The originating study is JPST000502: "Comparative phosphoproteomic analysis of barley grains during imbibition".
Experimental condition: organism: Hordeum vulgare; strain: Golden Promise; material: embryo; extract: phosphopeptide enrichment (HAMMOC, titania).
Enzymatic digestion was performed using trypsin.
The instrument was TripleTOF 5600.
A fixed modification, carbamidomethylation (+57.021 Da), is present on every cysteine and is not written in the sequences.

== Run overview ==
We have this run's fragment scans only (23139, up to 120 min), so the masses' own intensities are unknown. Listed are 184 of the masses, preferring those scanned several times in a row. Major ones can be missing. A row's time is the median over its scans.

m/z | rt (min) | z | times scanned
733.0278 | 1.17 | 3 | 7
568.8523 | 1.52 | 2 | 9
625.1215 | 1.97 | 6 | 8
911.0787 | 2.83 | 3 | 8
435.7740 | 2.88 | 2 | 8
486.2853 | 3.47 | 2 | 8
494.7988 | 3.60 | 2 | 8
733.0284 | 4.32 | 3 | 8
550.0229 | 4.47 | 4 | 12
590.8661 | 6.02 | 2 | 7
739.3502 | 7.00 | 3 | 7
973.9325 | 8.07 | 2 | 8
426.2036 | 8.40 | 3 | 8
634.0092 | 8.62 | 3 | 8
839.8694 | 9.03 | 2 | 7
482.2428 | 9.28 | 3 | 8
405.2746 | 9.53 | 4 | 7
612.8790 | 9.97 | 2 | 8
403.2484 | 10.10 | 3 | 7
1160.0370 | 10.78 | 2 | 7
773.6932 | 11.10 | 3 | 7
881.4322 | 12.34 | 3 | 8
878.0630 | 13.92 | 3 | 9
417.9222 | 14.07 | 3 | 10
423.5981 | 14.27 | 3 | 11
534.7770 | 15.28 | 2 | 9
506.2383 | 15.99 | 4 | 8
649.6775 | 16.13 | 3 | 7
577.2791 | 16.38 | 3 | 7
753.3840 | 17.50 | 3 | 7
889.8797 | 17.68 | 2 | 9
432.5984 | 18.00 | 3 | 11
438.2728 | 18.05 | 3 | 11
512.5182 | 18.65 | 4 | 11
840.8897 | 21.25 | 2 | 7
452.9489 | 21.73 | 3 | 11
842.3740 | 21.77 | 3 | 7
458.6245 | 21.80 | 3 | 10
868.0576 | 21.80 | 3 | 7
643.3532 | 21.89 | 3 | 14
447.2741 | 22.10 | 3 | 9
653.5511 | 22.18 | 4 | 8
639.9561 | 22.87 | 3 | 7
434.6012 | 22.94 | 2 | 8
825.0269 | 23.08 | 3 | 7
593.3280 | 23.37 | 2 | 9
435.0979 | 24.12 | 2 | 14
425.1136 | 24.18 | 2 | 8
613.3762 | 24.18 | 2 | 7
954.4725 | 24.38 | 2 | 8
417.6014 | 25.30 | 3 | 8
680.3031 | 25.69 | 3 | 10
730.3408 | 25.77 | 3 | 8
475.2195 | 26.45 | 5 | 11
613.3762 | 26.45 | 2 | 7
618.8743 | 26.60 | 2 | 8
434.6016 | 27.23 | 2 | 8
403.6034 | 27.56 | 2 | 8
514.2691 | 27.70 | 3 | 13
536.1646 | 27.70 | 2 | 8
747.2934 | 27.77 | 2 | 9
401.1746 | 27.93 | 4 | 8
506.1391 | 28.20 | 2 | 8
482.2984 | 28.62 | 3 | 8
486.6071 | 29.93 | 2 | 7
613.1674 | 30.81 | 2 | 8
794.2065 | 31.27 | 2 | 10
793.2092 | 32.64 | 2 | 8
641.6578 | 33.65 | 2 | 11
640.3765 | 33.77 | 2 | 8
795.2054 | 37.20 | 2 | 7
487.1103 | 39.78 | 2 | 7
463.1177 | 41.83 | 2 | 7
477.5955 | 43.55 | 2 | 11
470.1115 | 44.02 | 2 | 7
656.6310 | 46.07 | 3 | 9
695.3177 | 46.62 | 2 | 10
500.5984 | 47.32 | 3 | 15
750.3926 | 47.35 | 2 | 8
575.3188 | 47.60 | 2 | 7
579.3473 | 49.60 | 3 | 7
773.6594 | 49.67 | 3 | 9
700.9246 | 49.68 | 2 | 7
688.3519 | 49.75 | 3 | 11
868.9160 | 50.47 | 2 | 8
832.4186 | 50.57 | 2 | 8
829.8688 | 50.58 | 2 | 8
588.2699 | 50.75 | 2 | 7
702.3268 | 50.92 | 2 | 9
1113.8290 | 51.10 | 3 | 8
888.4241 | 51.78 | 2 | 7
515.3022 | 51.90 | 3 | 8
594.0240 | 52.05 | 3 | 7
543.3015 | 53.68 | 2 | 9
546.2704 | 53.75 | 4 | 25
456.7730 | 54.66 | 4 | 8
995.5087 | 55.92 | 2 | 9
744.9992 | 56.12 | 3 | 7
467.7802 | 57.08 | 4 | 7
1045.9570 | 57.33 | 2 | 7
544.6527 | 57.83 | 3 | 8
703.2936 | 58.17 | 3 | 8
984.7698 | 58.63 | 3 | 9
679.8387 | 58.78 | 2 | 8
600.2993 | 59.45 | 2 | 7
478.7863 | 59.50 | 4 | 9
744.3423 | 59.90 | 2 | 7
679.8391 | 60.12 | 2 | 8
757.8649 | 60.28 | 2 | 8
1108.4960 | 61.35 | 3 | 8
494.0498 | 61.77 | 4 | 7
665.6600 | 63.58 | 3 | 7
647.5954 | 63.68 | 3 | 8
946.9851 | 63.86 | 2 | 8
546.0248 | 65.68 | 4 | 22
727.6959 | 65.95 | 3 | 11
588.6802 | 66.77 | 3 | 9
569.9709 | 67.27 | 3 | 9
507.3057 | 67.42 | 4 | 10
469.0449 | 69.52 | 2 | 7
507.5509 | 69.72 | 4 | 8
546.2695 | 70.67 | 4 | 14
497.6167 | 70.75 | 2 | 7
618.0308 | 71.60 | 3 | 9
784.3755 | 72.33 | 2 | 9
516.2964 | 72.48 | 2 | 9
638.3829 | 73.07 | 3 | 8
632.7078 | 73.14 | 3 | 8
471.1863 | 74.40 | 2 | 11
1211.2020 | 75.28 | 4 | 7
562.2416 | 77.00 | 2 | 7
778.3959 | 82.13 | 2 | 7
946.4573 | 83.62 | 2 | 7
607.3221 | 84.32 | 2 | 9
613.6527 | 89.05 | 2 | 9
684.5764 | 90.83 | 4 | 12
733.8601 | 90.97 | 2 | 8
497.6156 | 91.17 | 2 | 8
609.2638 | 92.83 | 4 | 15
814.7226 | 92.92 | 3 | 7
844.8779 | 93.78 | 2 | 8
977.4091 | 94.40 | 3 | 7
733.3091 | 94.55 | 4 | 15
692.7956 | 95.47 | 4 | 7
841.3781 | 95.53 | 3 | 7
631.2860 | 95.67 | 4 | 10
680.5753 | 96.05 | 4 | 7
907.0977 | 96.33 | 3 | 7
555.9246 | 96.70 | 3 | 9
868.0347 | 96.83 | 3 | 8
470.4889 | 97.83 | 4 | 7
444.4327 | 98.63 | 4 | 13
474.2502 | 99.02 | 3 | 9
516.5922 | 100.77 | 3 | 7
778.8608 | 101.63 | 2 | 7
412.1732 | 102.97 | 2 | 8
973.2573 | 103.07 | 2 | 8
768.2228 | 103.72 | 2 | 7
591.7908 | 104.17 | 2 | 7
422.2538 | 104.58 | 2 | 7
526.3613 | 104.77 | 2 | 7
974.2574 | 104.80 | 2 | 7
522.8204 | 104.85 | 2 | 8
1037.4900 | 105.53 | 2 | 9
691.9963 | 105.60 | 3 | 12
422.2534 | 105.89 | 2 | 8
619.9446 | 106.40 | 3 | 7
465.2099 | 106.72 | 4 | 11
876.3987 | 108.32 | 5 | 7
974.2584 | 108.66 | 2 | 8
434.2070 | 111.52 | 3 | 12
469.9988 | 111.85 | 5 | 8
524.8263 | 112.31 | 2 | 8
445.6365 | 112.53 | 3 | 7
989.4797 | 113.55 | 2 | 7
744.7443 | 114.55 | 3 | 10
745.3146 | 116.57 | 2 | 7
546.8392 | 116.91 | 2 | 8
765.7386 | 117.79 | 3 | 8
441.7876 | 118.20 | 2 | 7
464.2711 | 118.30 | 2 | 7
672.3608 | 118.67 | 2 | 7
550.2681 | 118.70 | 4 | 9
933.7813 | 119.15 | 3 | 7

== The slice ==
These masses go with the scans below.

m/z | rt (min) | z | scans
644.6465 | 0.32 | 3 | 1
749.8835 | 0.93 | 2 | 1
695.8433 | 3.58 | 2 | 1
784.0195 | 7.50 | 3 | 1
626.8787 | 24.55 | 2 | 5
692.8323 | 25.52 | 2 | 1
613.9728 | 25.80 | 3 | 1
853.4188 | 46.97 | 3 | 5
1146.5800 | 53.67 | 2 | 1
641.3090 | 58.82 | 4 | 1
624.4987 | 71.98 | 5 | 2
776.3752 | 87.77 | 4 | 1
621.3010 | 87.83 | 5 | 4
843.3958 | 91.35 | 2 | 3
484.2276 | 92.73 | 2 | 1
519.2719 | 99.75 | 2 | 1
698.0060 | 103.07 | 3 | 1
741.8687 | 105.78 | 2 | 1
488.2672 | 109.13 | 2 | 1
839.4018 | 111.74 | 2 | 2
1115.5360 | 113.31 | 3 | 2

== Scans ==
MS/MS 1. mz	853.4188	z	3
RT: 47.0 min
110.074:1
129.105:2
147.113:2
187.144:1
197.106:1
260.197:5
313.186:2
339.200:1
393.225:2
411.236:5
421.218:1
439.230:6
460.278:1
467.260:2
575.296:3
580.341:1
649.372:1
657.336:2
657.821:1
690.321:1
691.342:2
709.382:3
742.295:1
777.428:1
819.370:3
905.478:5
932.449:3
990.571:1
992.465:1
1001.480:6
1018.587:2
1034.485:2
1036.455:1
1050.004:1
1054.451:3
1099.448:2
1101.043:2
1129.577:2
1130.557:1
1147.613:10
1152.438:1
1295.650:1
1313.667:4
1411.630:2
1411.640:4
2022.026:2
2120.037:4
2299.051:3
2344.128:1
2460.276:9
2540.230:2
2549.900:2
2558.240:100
Proposed sequence: ITSHPLQQLEPSKS[Phospho]IEDDAEIK (prob. 98%)
Ions assigned: 110.074 is immonium H | 147.113 is y1 | 187.144 is a2 | 260.197 is y2 | 313.186 is internal-PSK | 411.236 is a4 | 421.218 is b4-H2O | 439.230 is b4 | 460.278 is y4 | 467.260 is internal-PLQQ | 575.296 is y5 | 649.372 is b6 | 657.336 is b12-H2O(2+) | 690.321 is y6 | 777.428 is b7 | 819.370 is y7 | 905.478 is b8 | 932.449 is y8 | 990.571 is a9 | 992.465 is b17(2+) | 1001.480 is y9-H3PO4 | 1018.587 is b9 | 1050.004 is b18(2+) | 1099.448 is y9 | 1101.043 is b20-H3PO4(2+) | 1129.577 is y10-H3PO4 | 1147.613 is b10 | 1313.667 is b12-H2O | 1411.640 is y12 | 2022.026 is y18-H3PO4 | 2120.037 is y18 | 2299.051 is b20 | 2344.128 is y20 | 2558.240 is parent

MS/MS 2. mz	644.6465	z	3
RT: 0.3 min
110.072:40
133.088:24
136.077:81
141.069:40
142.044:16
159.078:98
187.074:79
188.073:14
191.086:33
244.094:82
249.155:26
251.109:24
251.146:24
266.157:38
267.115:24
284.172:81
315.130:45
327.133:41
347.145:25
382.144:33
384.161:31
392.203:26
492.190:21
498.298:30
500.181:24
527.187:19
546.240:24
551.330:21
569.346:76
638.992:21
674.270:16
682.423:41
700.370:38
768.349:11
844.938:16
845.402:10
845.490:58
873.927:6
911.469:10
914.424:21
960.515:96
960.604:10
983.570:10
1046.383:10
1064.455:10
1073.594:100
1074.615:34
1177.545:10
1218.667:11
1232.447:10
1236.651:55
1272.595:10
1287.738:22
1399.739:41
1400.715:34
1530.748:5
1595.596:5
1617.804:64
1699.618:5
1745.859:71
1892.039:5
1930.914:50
Proposed sequence: DAGASMYYIDYIATLHK (prob. 99%)
Ions assigned: 110.072 is immonium H | 136.077 is immonium Y | 159.078 is a2 | 187.074 is b2 | 244.094 is b3 | 284.172 is y2 | 315.130 is b4 | 327.133 is internal-YY | 382.144 is internal-SMY | 498.298 is y4 | 551.330 is y5-H2O | 569.346 is y5 | 682.423 is y6 | 700.370 is y11(2+) | 845.490 is y7 | 960.515 is y8 | 1073.594 is y9 | 1218.667 is y10-H2O | 1236.651 is y10 | 1399.739 is y11 | 1530.748 is y12 | 1617.804 is y13 | 1745.859 is y15

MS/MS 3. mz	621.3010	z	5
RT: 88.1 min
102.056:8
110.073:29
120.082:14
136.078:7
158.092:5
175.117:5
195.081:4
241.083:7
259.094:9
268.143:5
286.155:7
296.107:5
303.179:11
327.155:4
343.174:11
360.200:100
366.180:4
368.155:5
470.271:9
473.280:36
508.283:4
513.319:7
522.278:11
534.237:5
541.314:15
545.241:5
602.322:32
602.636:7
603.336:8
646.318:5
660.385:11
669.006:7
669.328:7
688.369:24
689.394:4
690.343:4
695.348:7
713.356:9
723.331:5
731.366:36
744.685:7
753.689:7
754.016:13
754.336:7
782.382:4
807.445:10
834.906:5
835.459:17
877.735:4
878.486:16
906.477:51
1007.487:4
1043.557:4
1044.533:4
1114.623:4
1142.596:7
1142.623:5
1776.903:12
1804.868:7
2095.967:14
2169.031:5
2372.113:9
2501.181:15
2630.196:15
Proposed sequence: REIAAFFAHVTHETGHMCYIEEIGGAR (prob. 99%)
Ions assigned: 102.056 is immonium E | 110.073 is immonium H | 120.082 is immonium F | 136.078 is immonium Y | 158.092 is y1-NH3 | 175.117 is y1 | 241.083 is internal-EE-H2O | 259.094 is internal-EE | 268.143 is b2-H2O | 286.155 is b2 | 303.179 is y3 | 343.174 is y4-NH3 | 360.200 is y4 | 366.180 is internal-AFF | 368.155 is internal-THE | 470.271 is b4 | 473.280 is y5 | 513.319 is a5 | 522.278 is b9(2+) | 541.314 is b5 | 602.322 is y6 | 660.385 is a6 | 688.369 is b6 | 713.356 is y7-H2O | 731.366 is y7 | 753.689 is b19(3+) | 835.459 is b7 | 878.486 is a8 | 906.477 is b8 | 1043.557 is b9 | 1114.623 is a10 | 1142.623 is b10 | 1776.903 is a16 | 1804.868 is b16 | 2095.967 is b18 | 2372.113 is b20 | 2501.181 is b21 | 2630.196 is b22

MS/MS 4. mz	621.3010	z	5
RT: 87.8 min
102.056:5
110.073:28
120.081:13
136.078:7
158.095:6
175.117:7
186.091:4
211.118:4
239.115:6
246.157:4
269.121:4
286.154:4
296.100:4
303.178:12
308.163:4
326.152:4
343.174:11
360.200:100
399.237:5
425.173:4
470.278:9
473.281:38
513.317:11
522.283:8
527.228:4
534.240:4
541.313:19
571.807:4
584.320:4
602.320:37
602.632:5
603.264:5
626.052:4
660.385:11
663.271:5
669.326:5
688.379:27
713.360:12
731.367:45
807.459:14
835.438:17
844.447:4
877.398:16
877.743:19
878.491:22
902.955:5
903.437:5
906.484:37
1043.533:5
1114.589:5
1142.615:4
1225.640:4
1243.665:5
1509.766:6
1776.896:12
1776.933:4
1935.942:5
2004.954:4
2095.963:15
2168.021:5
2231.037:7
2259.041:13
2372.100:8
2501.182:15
The same precursor as scan 3 and at about the same time. Shared peaks include that scan's b20, b21, y1, y3, y4, y5, y6 and y7.
Proposed sequence: REIAAFFAHVTHETGHMCYIEEIGGAR (prob. 99%)
Ions assigned: 102.056 is immonium E | 110.073 is immonium H | 120.081 is immonium F | 136.078 is immonium Y | 158.095 is y1-NH3 | 175.117 is y1 | 211.118 is internal-TH-CO | 239.115 is internal-TH | 246.157 is y2 | 269.121 is b2-NH3 | 286.154 is b2 | 303.178 is y3 | 343.174 is y4-NH3 | 360.200 is y4 | 399.237 is b3 | 470.278 is b4 | 473.281 is y5 | 513.317 is a5 | 522.283 is b9(2+) | 541.313 is b5 | 571.807 is b10(2+) | 584.320 is y6-H2O | 602.320 is y6 | 660.385 is a6 | 688.379 is b6 | 713.360 is y7-H2O | 731.367 is y7 | 807.459 is a7 | 835.438 is b7 | 844.447 is y8 | 877.398 is b22(3+) | 878.491 is a8 | 902.955 is b16(2+) | 906.484 is b8 | 1043.533 is b9 | 1142.615 is b10 | 1225.640 is b11-H2O | 1243.665 is b11 | 1509.766 is b13 | 1935.942 is b17 | 2095.963 is b18 | 2231.037 is a19 | 2259.041 is b19 | 2372.100 is b20 | 2501.182 is b21

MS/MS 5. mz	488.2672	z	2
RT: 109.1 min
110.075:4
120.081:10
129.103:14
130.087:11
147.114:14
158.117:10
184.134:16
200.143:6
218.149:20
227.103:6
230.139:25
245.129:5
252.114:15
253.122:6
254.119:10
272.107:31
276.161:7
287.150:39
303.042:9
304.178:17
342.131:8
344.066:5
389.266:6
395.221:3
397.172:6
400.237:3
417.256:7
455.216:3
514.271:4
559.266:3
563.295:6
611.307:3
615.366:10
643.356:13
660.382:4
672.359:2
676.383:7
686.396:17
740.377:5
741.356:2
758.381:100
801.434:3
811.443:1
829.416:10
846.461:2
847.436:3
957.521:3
Proposed sequence: FRLPEDAK (prob. 99%)
Ions assigned: 120.081 is immonium F | 129.103 is y1-H2O | 130.087 is y1-NH3 | 147.114 is y1 | 218.149 is y2 | 227.103 is internal-PE | 287.150 is b2-NH3 | 304.178 is b2 | 342.131 is internal-PED | 389.266 is a3 | 400.237 is b3-NH3 | 417.256 is b3 | 455.216 is internal-LPED | 559.266 is y5 | 643.356 is b5 | 672.359 is y6 | 740.377 is b6-H2O | 741.356 is b6-NH3 | 758.381 is b6 | 811.443 is y7-NH3 | 829.416 is b7

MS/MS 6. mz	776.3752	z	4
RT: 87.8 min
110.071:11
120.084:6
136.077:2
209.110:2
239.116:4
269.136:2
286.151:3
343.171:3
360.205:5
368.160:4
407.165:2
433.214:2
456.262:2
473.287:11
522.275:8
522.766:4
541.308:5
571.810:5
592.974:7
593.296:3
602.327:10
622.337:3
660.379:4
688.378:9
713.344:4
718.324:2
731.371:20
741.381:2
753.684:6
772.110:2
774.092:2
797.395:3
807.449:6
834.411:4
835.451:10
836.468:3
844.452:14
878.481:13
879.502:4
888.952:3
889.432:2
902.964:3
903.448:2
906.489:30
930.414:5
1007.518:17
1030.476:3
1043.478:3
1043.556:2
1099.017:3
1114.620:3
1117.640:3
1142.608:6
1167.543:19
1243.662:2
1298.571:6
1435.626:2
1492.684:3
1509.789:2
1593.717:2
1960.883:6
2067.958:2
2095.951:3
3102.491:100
Same neutral mass as scan 3, at another charge and at about the same time. Shared peaks include scan 3's b9(2+), b10, b18, b19(3+), y4, y5, y6 and y7.
Proposed sequence: REIAAFFAHVTHETGHMCYIEEIGGAR (prob. 99%)
Ions assigned: 110.071 is immonium H | 120.084 is immonium F | 136.077 is immonium Y | 239.116 is internal-TH | 286.151 is b2 | 343.171 is y4-NH3 | 360.205 is y4 | 368.160 is internal-THE | 456.262 is y5-NH3 | 473.287 is y5 | 522.275 is b9(2+) | 541.308 is b5 | 571.810 is b10(2+) | 602.327 is y6 | 622.337 is b11(2+) | 688.378 is b6 | 713.344 is y7-H2O | 718.324 is y12(2+) | 731.371 is y7 | 753.684 is b19(3+) | 772.110 is parent-NH3(4+) | 797.395 is b14-NH3(2+) | 807.449 is a7 | 834.411 is b15(2+) | 835.451 is b7 | 844.452 is y8 | 902.964 is b16(2+) | 906.489 is b8 | 930.414 is y16(2+) | 1007.518 is y9 | 1030.476 is y18(2+) | 1043.556 is b9 | 1099.017 is y19(2+) | 1114.620 is a10 | 1142.608 is b10 | 1167.543 is y10 | 1243.662 is b11 | 1298.571 is y11 | 1435.626 is y12 | 1492.684 is y13 | 1509.789 is b13 | 1593.717 is y14 | 1960.883 is y17 | 2067.958 is a18 | 2095.951 is b18 | 3102.491 is parent

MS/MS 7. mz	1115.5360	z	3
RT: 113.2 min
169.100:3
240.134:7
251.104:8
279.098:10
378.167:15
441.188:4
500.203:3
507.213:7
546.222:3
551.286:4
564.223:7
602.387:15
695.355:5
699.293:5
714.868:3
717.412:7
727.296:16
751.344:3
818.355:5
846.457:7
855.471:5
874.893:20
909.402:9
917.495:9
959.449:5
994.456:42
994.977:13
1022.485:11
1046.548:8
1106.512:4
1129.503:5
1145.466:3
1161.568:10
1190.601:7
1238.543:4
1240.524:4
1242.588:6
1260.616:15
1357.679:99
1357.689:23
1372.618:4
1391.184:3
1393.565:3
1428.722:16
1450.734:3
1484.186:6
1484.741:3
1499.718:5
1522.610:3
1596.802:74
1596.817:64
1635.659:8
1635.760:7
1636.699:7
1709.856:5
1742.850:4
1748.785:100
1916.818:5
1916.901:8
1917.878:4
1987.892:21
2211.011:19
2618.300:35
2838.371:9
Proposed sequence: DYVEGYPTEAHMELLPAAPVDEAEDGSVLVK (prob. 99%)
Ions assigned: 240.134 is internal-PAA | 251.104 is a2 | 279.098 is b2 | 378.167 is b3 | 507.213 is b4 | 546.222 is b5-H2O | 551.286 is internal-PAAPVD | 564.223 is b5 | 602.387 is y6 | 714.868 is y14(2+) | 717.412 is y7 | 727.296 is b6 | 818.355 is b14(2+) | 846.457 is y8 | 874.893 is b15(2+) | 917.495 is y9 | 994.456 is b18(2+) | 1046.548 is y10 | 1161.568 is y11 | 1260.616 is y12 | 1357.689 is y13 | 1391.184 is y26(2+) | 1393.565 is b12 | 1428.722 is y14 | 1522.610 is b13 | 1596.817 is y16 | 1748.785 is b15 | 1916.901 is b17 | 1987.892 is b18 | 2618.300 is y25 | 2838.371 is y27

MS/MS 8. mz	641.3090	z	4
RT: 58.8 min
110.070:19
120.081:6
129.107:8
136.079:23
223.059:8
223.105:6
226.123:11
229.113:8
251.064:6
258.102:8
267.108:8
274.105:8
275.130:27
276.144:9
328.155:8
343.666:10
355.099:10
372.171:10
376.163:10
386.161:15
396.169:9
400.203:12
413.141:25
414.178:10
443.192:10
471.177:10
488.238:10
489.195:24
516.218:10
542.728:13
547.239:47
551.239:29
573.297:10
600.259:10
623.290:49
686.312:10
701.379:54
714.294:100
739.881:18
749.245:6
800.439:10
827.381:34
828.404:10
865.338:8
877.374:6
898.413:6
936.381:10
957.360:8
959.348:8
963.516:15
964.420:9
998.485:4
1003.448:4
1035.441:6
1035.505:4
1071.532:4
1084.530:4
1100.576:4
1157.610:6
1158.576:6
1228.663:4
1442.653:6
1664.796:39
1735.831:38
Proposed sequence: HHEFYIAGESYAGHYVPQLSEK (prob. 99%)
Ions assigned: 110.070 is immonium H | 120.081 is immonium F | 267.108 is internal-HE | 274.105 is internal-GES | 275.130 is b2 | 386.161 is b3-H2O | 396.169 is internal-HEF-H2O | 414.178 is internal-HEF | 551.239 is b4 | 701.379 is y6 | 714.294 is b5 | 739.881 is y13(2+) | 800.439 is y7 | 827.381 is b6 | 898.413 is b7 | 963.516 is y8 | 1035.441 is b18-NH3(2+) | 1071.532 is y19-NH3(2+) | 1100.576 is y9 | 1157.610 is y10 | 1664.796 is y15 | 1735.831 is y16

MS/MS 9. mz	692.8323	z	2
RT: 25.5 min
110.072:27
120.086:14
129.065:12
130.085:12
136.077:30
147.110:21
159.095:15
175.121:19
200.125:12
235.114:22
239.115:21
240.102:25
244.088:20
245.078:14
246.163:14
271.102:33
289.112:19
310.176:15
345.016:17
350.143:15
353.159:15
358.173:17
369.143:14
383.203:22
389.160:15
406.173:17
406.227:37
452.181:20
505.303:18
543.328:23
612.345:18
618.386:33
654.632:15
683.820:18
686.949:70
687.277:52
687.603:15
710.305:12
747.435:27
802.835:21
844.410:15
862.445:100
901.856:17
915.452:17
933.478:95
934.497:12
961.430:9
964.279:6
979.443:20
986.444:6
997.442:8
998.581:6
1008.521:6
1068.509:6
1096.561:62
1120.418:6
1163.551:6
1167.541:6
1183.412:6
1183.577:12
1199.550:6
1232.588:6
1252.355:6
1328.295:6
Proposed sequence: SGGSYADELVSTAK (prob. 99%)
Ions assigned: 130.085 is y1-NH3 | 136.077 is immonium Y | 147.110 is y1 | 245.078 is internal-DE | 271.102 is b4-H2O | 289.112 is b4 | 406.227 is y4 | 452.181 is b5 | 505.303 is y5 | 618.386 is y6 | 683.820 is parent-H2O(2+) | 747.435 is y7 | 862.445 is y8 | 933.478 is y9 | 961.430 is b10-H2O | 979.443 is b10 | 1096.561 is y10 | 1183.577 is y11

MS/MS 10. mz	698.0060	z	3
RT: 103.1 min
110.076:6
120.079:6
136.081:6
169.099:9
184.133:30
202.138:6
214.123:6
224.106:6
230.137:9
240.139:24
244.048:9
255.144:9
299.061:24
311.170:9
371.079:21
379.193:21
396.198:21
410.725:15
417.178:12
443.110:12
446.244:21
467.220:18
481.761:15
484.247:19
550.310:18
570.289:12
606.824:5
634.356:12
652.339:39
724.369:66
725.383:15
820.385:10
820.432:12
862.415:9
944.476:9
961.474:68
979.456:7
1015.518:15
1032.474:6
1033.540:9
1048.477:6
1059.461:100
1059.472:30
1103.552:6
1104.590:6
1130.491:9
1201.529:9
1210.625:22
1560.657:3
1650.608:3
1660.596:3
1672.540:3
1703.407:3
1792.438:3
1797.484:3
Proposed sequence: QAAAAAPAPAAAAPAS[Phospho]PGGGPSPR (prob. 90%)
Ions assigned: 255.144 is y2-NH3 | 311.170 is internal-AAAP | 467.220 is b6-NH3 | 484.247 is b6 | 570.289 is y6 | 652.339 is b8 | 724.369 is y8 | 820.432 is b10 | 944.476 is b12-H2O | 961.474 is y11-H3PO4 | 1015.518 is b13-H2O | 1033.540 is b13 | 1059.461 is y11 | 1103.552 is y13-H3PO4 | 1130.491 is y12 | 1201.529 is y13

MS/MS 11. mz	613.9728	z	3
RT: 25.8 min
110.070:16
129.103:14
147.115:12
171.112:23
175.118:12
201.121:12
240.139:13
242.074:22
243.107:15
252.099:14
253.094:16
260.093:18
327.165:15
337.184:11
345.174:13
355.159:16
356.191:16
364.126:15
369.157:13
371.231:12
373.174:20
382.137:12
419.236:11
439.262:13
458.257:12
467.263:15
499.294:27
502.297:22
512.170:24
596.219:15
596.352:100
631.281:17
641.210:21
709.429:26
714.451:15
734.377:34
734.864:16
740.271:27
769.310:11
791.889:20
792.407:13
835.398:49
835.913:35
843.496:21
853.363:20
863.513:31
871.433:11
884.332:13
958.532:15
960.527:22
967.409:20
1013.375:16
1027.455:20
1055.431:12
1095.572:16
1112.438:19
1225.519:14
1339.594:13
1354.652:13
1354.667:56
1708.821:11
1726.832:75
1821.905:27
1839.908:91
Proposed sequence: LGSDIGSDHDEVINQIK (prob. 99%)
Ions assigned: 110.070 is immonium H | 129.103 is y1-H2O | 147.115 is y1 | 171.112 is b2 | 355.159 is b4-H2O | 356.191 is internal-INQ | 364.126 is internal-HDE-H2O | 371.231 is y3-NH3 | 373.174 is b4 | 382.137 is internal-HDE | 502.297 is y4 | 714.451 is y6 | 734.377 is y13(2+) | 791.889 is y14(2+) | 835.398 is y15(2+) | 843.496 is y7 | 958.532 is y8 | 1095.572 is y9 | 1225.519 is b12 | 1354.667 is y12 | 1708.821 is y16-H2O | 1726.832 is y16 | 1839.908 is parent

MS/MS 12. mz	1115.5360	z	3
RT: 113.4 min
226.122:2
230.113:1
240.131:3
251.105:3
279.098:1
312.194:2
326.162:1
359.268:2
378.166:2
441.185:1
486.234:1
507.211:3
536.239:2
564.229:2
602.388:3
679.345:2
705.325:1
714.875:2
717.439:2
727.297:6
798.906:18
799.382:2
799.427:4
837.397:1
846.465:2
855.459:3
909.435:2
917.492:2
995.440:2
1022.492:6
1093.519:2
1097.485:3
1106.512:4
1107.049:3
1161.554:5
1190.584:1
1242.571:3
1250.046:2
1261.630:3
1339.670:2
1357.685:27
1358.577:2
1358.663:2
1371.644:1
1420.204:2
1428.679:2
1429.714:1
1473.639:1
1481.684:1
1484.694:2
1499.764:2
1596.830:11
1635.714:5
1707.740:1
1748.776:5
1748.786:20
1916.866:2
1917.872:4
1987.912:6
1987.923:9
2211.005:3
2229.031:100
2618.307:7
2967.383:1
The same precursor as scan 7 and at about the same time. The peaks in common include that scan's y6, y8, y9, y11, y13, y14(2+), y16 and y25.
Proposed sequence: DYVEGYPTEAHMELLPAAPVDEAEDGSVLVK (prob. 99%)
Ions assigned: 251.105 is a2 | 279.098 is b2 | 359.268 is y3 | 378.166 is b3 | 507.211 is b4 | 536.239 is a5 | 564.229 is b5 | 602.388 is y6 | 679.345 is y13(2+) | 714.875 is y14(2+) | 727.297 is b6 | 798.906 is y16(2+) | 846.465 is y8 | 855.459 is y17(2+) | 917.492 is y9 | 1161.554 is y11 | 1339.670 is y13-H2O | 1357.685 is y13 | 1499.764 is y15 | 1596.830 is y16 | 1635.714 is b14 | 1748.786 is b15 | 1916.866 is b17 | 1987.912 is b18 | 2618.307 is y25 | 2967.383 is y28

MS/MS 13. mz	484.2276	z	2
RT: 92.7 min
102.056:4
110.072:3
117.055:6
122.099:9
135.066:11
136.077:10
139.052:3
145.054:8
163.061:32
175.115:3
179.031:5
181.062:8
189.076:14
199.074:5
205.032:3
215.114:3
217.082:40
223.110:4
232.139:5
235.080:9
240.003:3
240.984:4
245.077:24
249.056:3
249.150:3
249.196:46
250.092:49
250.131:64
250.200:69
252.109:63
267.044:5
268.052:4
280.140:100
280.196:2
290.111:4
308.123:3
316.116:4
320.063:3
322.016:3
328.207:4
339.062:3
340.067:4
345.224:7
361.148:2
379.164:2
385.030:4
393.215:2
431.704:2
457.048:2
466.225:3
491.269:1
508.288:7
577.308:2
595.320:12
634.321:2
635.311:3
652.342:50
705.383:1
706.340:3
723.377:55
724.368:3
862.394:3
Proposed sequence: DEAGSYLGR (prob. 99%)
Ions assigned: 102.056 is immonium E | 136.077 is immonium Y | 215.114 is y2-NH3 | 217.082 is a2 | 232.139 is y2 | 245.077 is b2 | 290.111 is internal-GSY-H2O | 308.123 is internal-GSY | 316.116 is b3 | 345.224 is y3 | 379.164 is internal-AGSY | 508.288 is y4 | 577.308 is y5-H2O | 595.320 is y5 | 635.311 is y6-NH3 | 652.342 is y6 | 723.377 is y7

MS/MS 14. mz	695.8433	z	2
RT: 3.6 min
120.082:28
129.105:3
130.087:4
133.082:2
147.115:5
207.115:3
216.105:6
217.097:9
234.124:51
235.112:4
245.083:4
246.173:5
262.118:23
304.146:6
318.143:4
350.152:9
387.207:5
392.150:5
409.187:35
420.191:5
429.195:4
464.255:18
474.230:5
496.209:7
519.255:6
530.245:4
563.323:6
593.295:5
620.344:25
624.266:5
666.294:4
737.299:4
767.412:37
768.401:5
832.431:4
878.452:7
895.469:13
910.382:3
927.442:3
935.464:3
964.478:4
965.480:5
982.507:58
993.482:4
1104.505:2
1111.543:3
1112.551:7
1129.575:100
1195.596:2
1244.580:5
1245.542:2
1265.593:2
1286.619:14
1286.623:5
Proposed sequence: NFFSQFGVSMVK (prob. 99%)
Ions assigned: 120.082 is immonium F | 130.087 is y1-NH3 | 147.115 is y1 | 234.124 is a2 | 262.118 is b2 | 409.187 is b3 | 420.191 is internal-SQFG | 464.255 is y4 | 563.323 is y5 | 620.344 is y6 | 767.412 is y7 | 878.452 is y8-NH3 | 895.469 is y8 | 927.442 is b8 | 965.480 is y9-NH3 | 982.507 is y9 | 1112.551 is y10-NH3 | 1129.575 is y10 | 1244.580 is b11

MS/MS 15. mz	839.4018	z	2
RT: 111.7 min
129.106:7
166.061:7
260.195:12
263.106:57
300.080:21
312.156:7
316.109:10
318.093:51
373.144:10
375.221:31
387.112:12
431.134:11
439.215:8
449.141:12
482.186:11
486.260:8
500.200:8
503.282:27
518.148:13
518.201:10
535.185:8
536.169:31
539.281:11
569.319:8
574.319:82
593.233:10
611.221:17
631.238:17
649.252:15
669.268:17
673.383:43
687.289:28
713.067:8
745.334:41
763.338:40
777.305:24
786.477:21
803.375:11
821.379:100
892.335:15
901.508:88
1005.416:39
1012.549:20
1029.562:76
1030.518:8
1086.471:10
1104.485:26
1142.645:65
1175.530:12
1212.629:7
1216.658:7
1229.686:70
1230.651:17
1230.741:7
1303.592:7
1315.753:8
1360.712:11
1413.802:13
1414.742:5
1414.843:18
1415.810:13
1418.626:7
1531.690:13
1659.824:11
Proposed sequence: DSDMSLQDIVAQDIK (prob. 99%)
Ions assigned: 260.195 is y2 | 300.080 is b3-H2O | 318.093 is b3 | 375.221 is y3 | 449.141 is b4 | 486.260 is y4-NH3 | 503.282 is y4 | 518.148 is b5-H2O | 536.169 is b5 | 574.319 is y5 | 631.238 is b6-H2O | 649.252 is b6 | 673.383 is y6 | 777.305 is b7 | 786.477 is y7 | 892.335 is b8 | 901.508 is y8 | 1005.416 is b9 | 1012.549 is y9-NH3 | 1029.562 is y9 | 1086.471 is b10-H2O | 1104.485 is b10 | 1142.645 is y10 | 1175.530 is b11 | 1212.629 is y11-NH3 | 1229.686 is y11 | 1303.592 is b12 | 1360.712 is y12 | 1418.626 is b13 | 1531.690 is b14

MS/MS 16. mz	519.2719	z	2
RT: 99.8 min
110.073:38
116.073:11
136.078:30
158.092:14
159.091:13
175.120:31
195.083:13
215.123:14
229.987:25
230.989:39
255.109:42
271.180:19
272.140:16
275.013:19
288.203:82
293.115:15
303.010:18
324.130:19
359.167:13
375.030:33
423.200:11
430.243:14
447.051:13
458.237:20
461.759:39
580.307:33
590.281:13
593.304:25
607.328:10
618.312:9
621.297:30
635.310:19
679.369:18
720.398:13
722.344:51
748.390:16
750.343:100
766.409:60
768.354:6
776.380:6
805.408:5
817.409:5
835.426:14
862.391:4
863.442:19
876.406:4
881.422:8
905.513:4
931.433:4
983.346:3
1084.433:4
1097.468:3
Proposed sequence: DRSVYELR (prob. 99%)
Ions assigned: 136.078 is immonium Y | 158.092 is y1-NH3 | 175.120 is y1 | 255.109 is b2-NH3 | 271.180 is y2-NH3 | 272.140 is b2 | 288.203 is y2 | 293.115 is internal-YE | 359.167 is b3 | 430.243 is a4 | 458.237 is b4 | 461.759 is y7(2+) | 580.307 is y4 | 593.304 is a5 | 621.297 is b5 | 679.369 is y5 | 722.344 is a6 | 748.390 is y6-H2O | 750.343 is b6 | 766.409 is y6 | 835.426 is a7 | 863.442 is b7

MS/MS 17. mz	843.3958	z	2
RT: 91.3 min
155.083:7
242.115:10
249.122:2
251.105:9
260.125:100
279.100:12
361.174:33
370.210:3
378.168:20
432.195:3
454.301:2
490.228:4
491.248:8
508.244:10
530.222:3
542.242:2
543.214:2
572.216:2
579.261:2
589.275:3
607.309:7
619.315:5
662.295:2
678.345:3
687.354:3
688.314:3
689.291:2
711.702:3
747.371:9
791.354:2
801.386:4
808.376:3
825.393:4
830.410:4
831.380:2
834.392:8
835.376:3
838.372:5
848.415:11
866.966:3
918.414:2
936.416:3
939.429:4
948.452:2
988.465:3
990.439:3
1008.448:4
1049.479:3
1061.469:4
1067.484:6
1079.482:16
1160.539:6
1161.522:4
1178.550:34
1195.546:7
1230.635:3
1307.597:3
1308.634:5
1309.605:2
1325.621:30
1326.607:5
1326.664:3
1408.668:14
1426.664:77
Proposed sequence: DYVLQQTCAVFTPGS (prob. 99%)
Ions assigned: 155.083 is internal-PG | 242.115 is y3-H2O | 249.122 is internal-FT | 251.105 is a2 | 260.125 is y3 | 279.100 is b2 | 361.174 is y4 | 370.210 is internal-LQQ | 378.168 is b3 | 432.195 is internal-TCAV | 490.228 is y5-H2O | 491.248 is b4 | 508.244 is y5 | 607.309 is y6 | 619.315 is b5 | 678.345 is y7 | 747.371 is b6 | 830.410 is b7-H2O | 831.380 is b7-NH3 | 834.392 is parent-H2O(2+) | 838.372 is y8 | 848.415 is b7 | 939.429 is y9 | 990.439 is b8-H2O | 1008.448 is b8 | 1049.479 is y10-H2O | 1061.469 is b9-H2O | 1067.484 is y10 | 1079.482 is b9 | 1160.539 is b10-H2O | 1161.522 is b10-NH3 | 1178.550 is b10 | 1195.546 is y11 | 1307.597 is b11-H2O | 1308.634 is y12 | 1325.621 is b11 | 1408.668 is b12-H2O | 1426.664 is b12

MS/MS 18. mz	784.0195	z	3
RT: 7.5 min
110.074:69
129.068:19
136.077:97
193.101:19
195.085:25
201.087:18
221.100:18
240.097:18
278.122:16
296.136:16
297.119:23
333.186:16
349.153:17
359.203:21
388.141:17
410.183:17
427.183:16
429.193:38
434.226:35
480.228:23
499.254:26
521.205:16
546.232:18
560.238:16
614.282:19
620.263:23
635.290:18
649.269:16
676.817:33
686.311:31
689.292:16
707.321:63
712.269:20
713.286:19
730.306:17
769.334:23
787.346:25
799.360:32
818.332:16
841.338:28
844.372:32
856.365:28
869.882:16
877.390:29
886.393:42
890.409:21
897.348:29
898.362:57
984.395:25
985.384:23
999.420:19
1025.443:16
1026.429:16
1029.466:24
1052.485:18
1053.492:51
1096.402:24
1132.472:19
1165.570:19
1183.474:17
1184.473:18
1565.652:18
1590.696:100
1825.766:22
Proposed sequence: AEVEPDQSPVIAQSGGADAS[Phospho]PSR picked at isotope +2 (prob. 95%)
Ions assigned: 201.087 is b2 | 359.203 is y3 | 429.193 is b4 | 614.282 is y6-H3PO4 | 712.269 is y6 | 769.334 is b7 | 799.360 is y9-H3PO4 | 856.365 is b8 | 886.393 is y10-H3PO4 | 897.348 is y9 | 1052.485 is b10 | 1053.492 is b10 13C | 1165.570 is b11 | 1183.474 is y12 | 1184.473 is y12 13C

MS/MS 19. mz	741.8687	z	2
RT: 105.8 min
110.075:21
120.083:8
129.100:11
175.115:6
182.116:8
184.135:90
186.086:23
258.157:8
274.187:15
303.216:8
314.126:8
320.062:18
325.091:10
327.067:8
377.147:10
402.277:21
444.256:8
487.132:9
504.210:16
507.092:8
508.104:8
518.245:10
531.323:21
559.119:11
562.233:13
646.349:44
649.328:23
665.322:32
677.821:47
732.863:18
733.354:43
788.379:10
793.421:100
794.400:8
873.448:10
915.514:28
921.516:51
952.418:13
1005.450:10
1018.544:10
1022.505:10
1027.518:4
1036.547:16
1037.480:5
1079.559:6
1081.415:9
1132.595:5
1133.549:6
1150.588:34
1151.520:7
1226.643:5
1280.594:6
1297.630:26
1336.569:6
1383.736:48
Proposed sequence: ANFNDKFDEVRK (prob. 99%)
Ions assigned: 120.083 is immonium F | 186.086 is b2 | 303.216 is y2 | 377.147 is internal-FND | 402.277 is y3 | 531.323 is y4 | 562.233 is b5 | 646.349 is y5 | 649.328 is y10(2+) | 732.863 is parent-H2O(2+) | 733.354 is parent-NH3(2+) | 793.421 is y6 | 921.516 is y7 | 952.418 is b8 | 1018.544 is y8-H2O | 1036.547 is y8 | 1132.595 is y9-H2O | 1133.549 is y9-NH3 | 1150.588 is y9 | 1297.630 is y10

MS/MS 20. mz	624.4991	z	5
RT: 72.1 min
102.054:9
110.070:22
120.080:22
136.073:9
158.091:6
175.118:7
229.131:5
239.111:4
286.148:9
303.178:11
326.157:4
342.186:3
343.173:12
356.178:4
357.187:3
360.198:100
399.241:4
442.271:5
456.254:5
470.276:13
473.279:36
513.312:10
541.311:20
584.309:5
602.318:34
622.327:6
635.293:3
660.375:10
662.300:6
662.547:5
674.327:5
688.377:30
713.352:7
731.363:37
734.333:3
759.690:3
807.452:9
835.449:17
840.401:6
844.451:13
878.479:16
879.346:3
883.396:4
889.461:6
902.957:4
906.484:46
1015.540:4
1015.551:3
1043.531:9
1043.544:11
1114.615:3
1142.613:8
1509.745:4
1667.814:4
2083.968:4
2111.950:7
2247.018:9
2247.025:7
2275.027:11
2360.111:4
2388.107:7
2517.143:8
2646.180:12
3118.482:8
Against scan 6, this peptide measures about 15.99 Da heavier. Shared peaks include scan 6's b10, b11(2+), b16(2+), y4, y5, y6, y7 and y8. Moved by the same mass: that scan's b18 to 2111.950.
Proposed sequence: REIAAFFAHVTHETGHM[Oxidation]CYIEEIGGAR (prob. 99%)
Ions assigned: 102.054 is immonium E | 110.070 is immonium H | 120.080 is immonium F | 136.073 is immonium Y | 158.091 is y1-NH3 | 175.118 is y1 | 229.131 is y2-NH3 | 239.111 is internal-TH | 286.148 is b2 | 303.178 is y3 | 342.186 is y4-H2O | 343.173 is y4-NH3 | 357.187 is y7-H2O(2+) | 360.198 is y4 | 399.241 is b3 | 456.254 is y5-NH3 | 470.276 is b4 | 473.279 is y5 | 513.312 is a5 | 541.311 is b5 | 584.309 is y6-H2O | 602.318 is y6 | 622.327 is b11(2+) | 688.377 is b6 | 713.352 is y7-H2O | 731.363 is y7 | 807.452 is a7 | 835.449 is b7 | 844.451 is y8 | 889.461 is b8-NH3 | 902.957 is b16(2+) | 906.484 is b8 | 1015.551 is a9 | 1043.544 is b9 | 1114.615 is a10 | 1142.613 is b10 | 1509.745 is b13 | 1667.814 is b15 | 2083.968 is a18 | 2111.950 is b18 | 2247.018 is a19 | 2275.027 is b19 | 2360.111 is a20 | 2388.107 is b20 | 2517.143 is b21 | 2646.180 is b22

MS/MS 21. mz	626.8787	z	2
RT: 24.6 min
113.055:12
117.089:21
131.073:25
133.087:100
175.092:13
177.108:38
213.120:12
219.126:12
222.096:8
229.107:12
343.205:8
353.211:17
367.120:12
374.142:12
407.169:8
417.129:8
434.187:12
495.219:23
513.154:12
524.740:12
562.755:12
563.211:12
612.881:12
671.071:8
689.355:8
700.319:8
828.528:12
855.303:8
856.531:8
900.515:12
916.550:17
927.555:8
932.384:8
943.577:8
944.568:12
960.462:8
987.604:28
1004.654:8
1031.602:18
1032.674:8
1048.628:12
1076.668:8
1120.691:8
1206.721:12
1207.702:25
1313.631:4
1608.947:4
Proposed sequence: not identified

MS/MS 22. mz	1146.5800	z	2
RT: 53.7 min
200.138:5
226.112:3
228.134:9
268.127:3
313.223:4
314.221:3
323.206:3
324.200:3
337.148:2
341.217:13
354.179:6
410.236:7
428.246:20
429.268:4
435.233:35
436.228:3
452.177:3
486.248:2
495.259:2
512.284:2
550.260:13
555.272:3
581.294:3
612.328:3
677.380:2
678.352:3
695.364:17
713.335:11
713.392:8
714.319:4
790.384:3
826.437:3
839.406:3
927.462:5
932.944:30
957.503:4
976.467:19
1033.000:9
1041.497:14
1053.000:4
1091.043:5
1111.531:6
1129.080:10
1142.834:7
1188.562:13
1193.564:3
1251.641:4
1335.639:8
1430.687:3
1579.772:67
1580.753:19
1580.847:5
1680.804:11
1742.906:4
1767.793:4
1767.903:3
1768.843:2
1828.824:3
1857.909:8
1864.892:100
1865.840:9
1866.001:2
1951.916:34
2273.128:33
Proposed sequence: NLLSPSTPFFFNTLYDPYR (prob. 90%)
Ions assigned: 200.138 is a2 | 228.134 is b2 | 313.223 is a3 | 323.206 is b3-H2O | 341.217 is b3 | 410.236 is b4-H2O | 428.246 is b4 | 435.233 is y3 | 550.260 is y4 | 612.328 is b6 | 695.364 is b7-H2O | 713.335 is y5 | 713.392 is b7 | 790.384 is y12(2+) | 927.462 is y7 | 932.944 is y15(2+) | 957.503 is b9 | 976.467 is y16(2+) | 1033.000 is y17(2+) | 1041.497 is y8 | 1188.562 is y9 | 1251.641 is b11 | 1335.639 is y10 | 1579.772 is y12 | 1680.804 is y13 | 1742.906 is b15 | 1857.909 is b16 | 1864.892 is y15 | 1951.916 is y16

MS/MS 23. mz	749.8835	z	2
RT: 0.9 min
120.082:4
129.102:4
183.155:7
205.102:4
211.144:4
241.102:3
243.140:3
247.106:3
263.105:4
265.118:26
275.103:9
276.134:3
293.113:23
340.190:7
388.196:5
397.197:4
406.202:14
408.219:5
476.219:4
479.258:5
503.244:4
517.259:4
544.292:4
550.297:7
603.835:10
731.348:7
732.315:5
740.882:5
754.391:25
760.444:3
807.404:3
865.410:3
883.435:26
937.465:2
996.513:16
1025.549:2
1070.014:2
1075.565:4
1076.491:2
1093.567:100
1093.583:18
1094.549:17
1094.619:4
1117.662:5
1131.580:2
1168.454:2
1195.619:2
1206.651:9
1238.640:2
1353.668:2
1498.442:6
Proposed sequence: EYLPIEGFAAFNK (prob. 99%)
Ions assigned: 120.082 is immonium F | 129.102 is y1-H2O | 211.144 is internal-LP | 265.118 is a2 | 275.103 is b2-H2O | 276.134 is internal-GFA | 293.113 is b2 | 406.202 is b3 | 408.219 is y3 | 479.258 is y4 | 503.244 is b4 | 550.297 is y5 | 603.835 is y11(2+) | 740.882 is parent-H2O(2+) | 754.391 is y7 | 865.410 is y8-H2O | 883.435 is y8 | 996.513 is y9 | 1075.565 is y10-H2O | 1093.567 is y10 | 1206.651 is y11

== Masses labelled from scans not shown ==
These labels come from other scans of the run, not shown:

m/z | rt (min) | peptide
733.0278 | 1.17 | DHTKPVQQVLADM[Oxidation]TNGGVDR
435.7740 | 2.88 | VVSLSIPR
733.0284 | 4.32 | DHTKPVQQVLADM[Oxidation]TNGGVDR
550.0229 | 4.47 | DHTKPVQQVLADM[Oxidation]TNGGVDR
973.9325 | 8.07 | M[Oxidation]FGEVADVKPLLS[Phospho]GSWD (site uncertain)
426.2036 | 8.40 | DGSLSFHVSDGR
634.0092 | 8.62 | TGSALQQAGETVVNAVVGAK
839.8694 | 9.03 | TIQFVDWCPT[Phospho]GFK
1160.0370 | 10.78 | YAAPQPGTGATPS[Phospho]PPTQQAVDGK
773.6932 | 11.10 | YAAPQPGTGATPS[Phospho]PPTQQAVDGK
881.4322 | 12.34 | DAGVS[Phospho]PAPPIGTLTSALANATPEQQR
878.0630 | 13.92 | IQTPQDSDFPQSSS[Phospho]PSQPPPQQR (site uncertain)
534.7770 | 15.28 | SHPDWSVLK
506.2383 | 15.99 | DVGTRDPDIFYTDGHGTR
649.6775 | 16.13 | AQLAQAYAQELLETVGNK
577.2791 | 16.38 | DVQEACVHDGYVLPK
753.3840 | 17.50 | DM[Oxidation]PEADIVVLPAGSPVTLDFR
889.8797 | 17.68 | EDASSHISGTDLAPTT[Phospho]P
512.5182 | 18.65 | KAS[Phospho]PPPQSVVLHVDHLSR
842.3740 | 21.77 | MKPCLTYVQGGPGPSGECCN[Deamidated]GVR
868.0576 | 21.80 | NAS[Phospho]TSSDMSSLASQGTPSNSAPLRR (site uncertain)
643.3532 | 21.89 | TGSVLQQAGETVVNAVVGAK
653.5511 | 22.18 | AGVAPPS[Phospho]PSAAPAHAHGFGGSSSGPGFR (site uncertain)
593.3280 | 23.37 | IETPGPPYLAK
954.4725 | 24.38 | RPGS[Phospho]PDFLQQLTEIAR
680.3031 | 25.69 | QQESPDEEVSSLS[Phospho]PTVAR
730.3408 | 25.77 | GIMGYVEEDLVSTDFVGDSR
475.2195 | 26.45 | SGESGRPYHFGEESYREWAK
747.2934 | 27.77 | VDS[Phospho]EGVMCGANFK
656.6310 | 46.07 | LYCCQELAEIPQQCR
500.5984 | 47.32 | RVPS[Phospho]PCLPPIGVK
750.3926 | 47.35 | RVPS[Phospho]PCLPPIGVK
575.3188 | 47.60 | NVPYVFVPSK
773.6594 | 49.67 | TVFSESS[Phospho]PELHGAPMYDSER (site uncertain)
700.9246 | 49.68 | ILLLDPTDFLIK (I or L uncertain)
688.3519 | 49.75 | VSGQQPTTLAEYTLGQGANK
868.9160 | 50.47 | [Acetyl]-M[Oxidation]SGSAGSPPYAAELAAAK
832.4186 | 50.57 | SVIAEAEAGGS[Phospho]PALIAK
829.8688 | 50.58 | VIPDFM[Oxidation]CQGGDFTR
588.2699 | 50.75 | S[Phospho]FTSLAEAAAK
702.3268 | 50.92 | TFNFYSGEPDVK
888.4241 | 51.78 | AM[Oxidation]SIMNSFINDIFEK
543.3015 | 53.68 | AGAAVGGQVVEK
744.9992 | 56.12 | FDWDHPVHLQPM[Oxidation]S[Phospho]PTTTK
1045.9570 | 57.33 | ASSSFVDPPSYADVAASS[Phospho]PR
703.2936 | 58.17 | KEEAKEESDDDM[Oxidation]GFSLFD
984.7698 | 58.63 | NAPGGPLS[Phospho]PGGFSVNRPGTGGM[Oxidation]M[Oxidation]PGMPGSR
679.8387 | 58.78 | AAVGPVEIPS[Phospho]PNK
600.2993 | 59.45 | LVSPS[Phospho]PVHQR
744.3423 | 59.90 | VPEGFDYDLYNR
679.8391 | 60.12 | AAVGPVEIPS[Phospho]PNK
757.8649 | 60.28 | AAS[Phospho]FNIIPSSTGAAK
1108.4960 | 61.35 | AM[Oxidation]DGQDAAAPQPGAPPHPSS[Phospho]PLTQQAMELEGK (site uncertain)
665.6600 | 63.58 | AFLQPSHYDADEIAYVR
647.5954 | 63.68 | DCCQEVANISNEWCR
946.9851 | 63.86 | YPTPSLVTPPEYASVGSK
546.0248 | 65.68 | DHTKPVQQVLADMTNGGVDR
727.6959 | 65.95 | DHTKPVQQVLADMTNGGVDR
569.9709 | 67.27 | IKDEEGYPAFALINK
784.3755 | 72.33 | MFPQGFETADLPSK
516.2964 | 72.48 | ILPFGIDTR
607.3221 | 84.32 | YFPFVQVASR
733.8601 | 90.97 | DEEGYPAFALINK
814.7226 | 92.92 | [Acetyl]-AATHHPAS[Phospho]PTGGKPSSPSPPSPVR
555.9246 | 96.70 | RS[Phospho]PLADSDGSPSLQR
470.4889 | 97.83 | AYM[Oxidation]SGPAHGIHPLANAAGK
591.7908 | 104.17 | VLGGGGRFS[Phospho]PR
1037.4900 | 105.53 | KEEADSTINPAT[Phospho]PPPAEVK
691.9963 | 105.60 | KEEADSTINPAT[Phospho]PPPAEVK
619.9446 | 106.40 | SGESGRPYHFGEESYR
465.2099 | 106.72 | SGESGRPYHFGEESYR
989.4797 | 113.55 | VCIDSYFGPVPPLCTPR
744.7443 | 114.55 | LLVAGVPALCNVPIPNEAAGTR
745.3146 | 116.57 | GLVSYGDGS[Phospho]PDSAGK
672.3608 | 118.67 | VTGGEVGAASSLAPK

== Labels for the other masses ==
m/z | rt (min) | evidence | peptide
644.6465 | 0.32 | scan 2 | DAGASMYYIDYIATLHK
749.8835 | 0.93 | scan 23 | EYLPIEGFAAFNK
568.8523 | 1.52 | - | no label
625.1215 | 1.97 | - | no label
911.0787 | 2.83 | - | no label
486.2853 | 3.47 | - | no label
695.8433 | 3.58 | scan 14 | NFFSQFGVSMVK
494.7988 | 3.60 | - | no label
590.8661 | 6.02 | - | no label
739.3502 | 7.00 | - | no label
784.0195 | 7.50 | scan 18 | AEVEPDQSPVIAQSGGADAS[Phospho]PSR picked at isotope +2
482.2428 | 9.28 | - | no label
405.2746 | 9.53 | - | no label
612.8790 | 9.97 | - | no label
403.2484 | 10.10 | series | likely an ethoxylated polymer, one of a series 44.026 Da apart in neutral mass
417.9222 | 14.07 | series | likely an ethoxylated polymer, one of a series 44.026 Da apart in neutral mass
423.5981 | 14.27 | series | likely an ethoxylated polymer, one of a series 44.026 Da apart in neutral mass
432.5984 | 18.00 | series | likely an ethoxylated polymer, one of a series 44.026 Da apart in neutral mass
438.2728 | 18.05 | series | likely an ethoxylated polymer, one of a series 44.026 Da apart in neutral mass
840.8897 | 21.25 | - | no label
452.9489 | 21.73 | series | likely an ethoxylated polymer, one of a series 44.026 Da apart in neutral mass
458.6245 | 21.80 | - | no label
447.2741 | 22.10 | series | likely an ethoxylated polymer, one of a series 44.026 Da apart in neutral mass
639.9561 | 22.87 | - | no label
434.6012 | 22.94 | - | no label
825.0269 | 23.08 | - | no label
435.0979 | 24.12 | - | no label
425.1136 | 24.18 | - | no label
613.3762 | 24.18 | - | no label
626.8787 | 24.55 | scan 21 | no label
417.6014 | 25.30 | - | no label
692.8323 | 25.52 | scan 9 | SGGSYADELVSTAK
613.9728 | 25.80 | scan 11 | LGSDIGSDHDEVINQIK
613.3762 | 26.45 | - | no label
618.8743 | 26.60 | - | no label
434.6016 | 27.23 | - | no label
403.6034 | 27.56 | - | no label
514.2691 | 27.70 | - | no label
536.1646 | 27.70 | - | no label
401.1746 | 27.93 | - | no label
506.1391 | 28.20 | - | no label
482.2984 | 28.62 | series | likely an ethoxylated polymer, one of a series 44.026 Da apart in neutral mass
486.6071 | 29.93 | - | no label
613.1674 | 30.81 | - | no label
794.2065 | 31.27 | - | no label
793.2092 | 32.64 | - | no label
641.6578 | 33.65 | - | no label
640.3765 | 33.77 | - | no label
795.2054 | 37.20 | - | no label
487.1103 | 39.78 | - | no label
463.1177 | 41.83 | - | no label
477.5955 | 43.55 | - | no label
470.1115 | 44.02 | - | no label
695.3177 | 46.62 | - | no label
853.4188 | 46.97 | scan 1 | ITSHPLQQLEPSKS[Phospho]IEDDAEIK
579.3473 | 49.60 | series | likely an ethoxylated polymer, one of a series 44.026 Da apart in neutral mass
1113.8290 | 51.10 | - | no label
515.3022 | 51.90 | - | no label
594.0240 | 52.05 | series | likely an ethoxylated polymer, one of a series 44.026 Da apart in neutral mass
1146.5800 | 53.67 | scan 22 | NLLSPSTPFFFNTLYDPYR
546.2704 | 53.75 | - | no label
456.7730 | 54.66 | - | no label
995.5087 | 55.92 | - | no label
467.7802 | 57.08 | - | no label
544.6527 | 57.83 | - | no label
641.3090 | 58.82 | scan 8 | HHEFYIAGESYAGHYVPQLSEK
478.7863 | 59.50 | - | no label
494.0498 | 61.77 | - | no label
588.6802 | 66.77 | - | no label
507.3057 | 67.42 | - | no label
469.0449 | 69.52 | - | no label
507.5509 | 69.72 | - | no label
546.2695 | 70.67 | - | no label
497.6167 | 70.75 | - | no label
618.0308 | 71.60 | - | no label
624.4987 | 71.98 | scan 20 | REIAAFFAHVTHETGHM[Oxidation]CYIEEIGGAR
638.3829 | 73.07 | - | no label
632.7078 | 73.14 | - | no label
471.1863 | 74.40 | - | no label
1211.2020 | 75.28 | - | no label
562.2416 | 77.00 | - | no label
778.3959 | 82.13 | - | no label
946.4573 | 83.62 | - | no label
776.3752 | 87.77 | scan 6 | REIAAFFAHVTHETGHMCYIEEIGGAR
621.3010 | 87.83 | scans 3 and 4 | REIAAFFAHVTHETGHMCYIEEIGGAR
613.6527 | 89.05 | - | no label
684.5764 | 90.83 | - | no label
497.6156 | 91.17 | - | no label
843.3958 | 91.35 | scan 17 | DYVLQQTCAVFTPGS
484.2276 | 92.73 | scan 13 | DEAGSYLGR
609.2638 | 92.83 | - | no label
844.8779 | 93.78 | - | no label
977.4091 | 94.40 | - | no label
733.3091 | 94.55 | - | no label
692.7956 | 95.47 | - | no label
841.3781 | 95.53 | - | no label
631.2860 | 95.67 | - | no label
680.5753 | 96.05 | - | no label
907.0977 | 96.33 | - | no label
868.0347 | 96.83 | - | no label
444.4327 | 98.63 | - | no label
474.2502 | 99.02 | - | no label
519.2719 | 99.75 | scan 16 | DRSVYELR
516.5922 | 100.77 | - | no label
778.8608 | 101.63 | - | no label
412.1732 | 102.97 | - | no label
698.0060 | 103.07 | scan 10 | QAAAAAPAPAAAAPAS[Phospho]PGGGPSPR
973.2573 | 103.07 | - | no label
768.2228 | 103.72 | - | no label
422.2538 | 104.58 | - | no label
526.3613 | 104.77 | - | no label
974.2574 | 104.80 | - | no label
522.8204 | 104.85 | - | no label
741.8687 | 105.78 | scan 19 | ANFNDKFDEVRK
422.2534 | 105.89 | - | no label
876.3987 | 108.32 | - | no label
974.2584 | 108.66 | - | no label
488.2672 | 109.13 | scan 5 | FRLPEDAK
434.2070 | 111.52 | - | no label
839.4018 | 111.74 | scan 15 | DSDMSLQDIVAQDIK
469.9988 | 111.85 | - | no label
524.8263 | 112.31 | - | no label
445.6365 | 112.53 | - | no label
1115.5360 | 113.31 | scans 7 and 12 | DYVEGYPTEAHMELLPAAPVDEAEDGSVLVK
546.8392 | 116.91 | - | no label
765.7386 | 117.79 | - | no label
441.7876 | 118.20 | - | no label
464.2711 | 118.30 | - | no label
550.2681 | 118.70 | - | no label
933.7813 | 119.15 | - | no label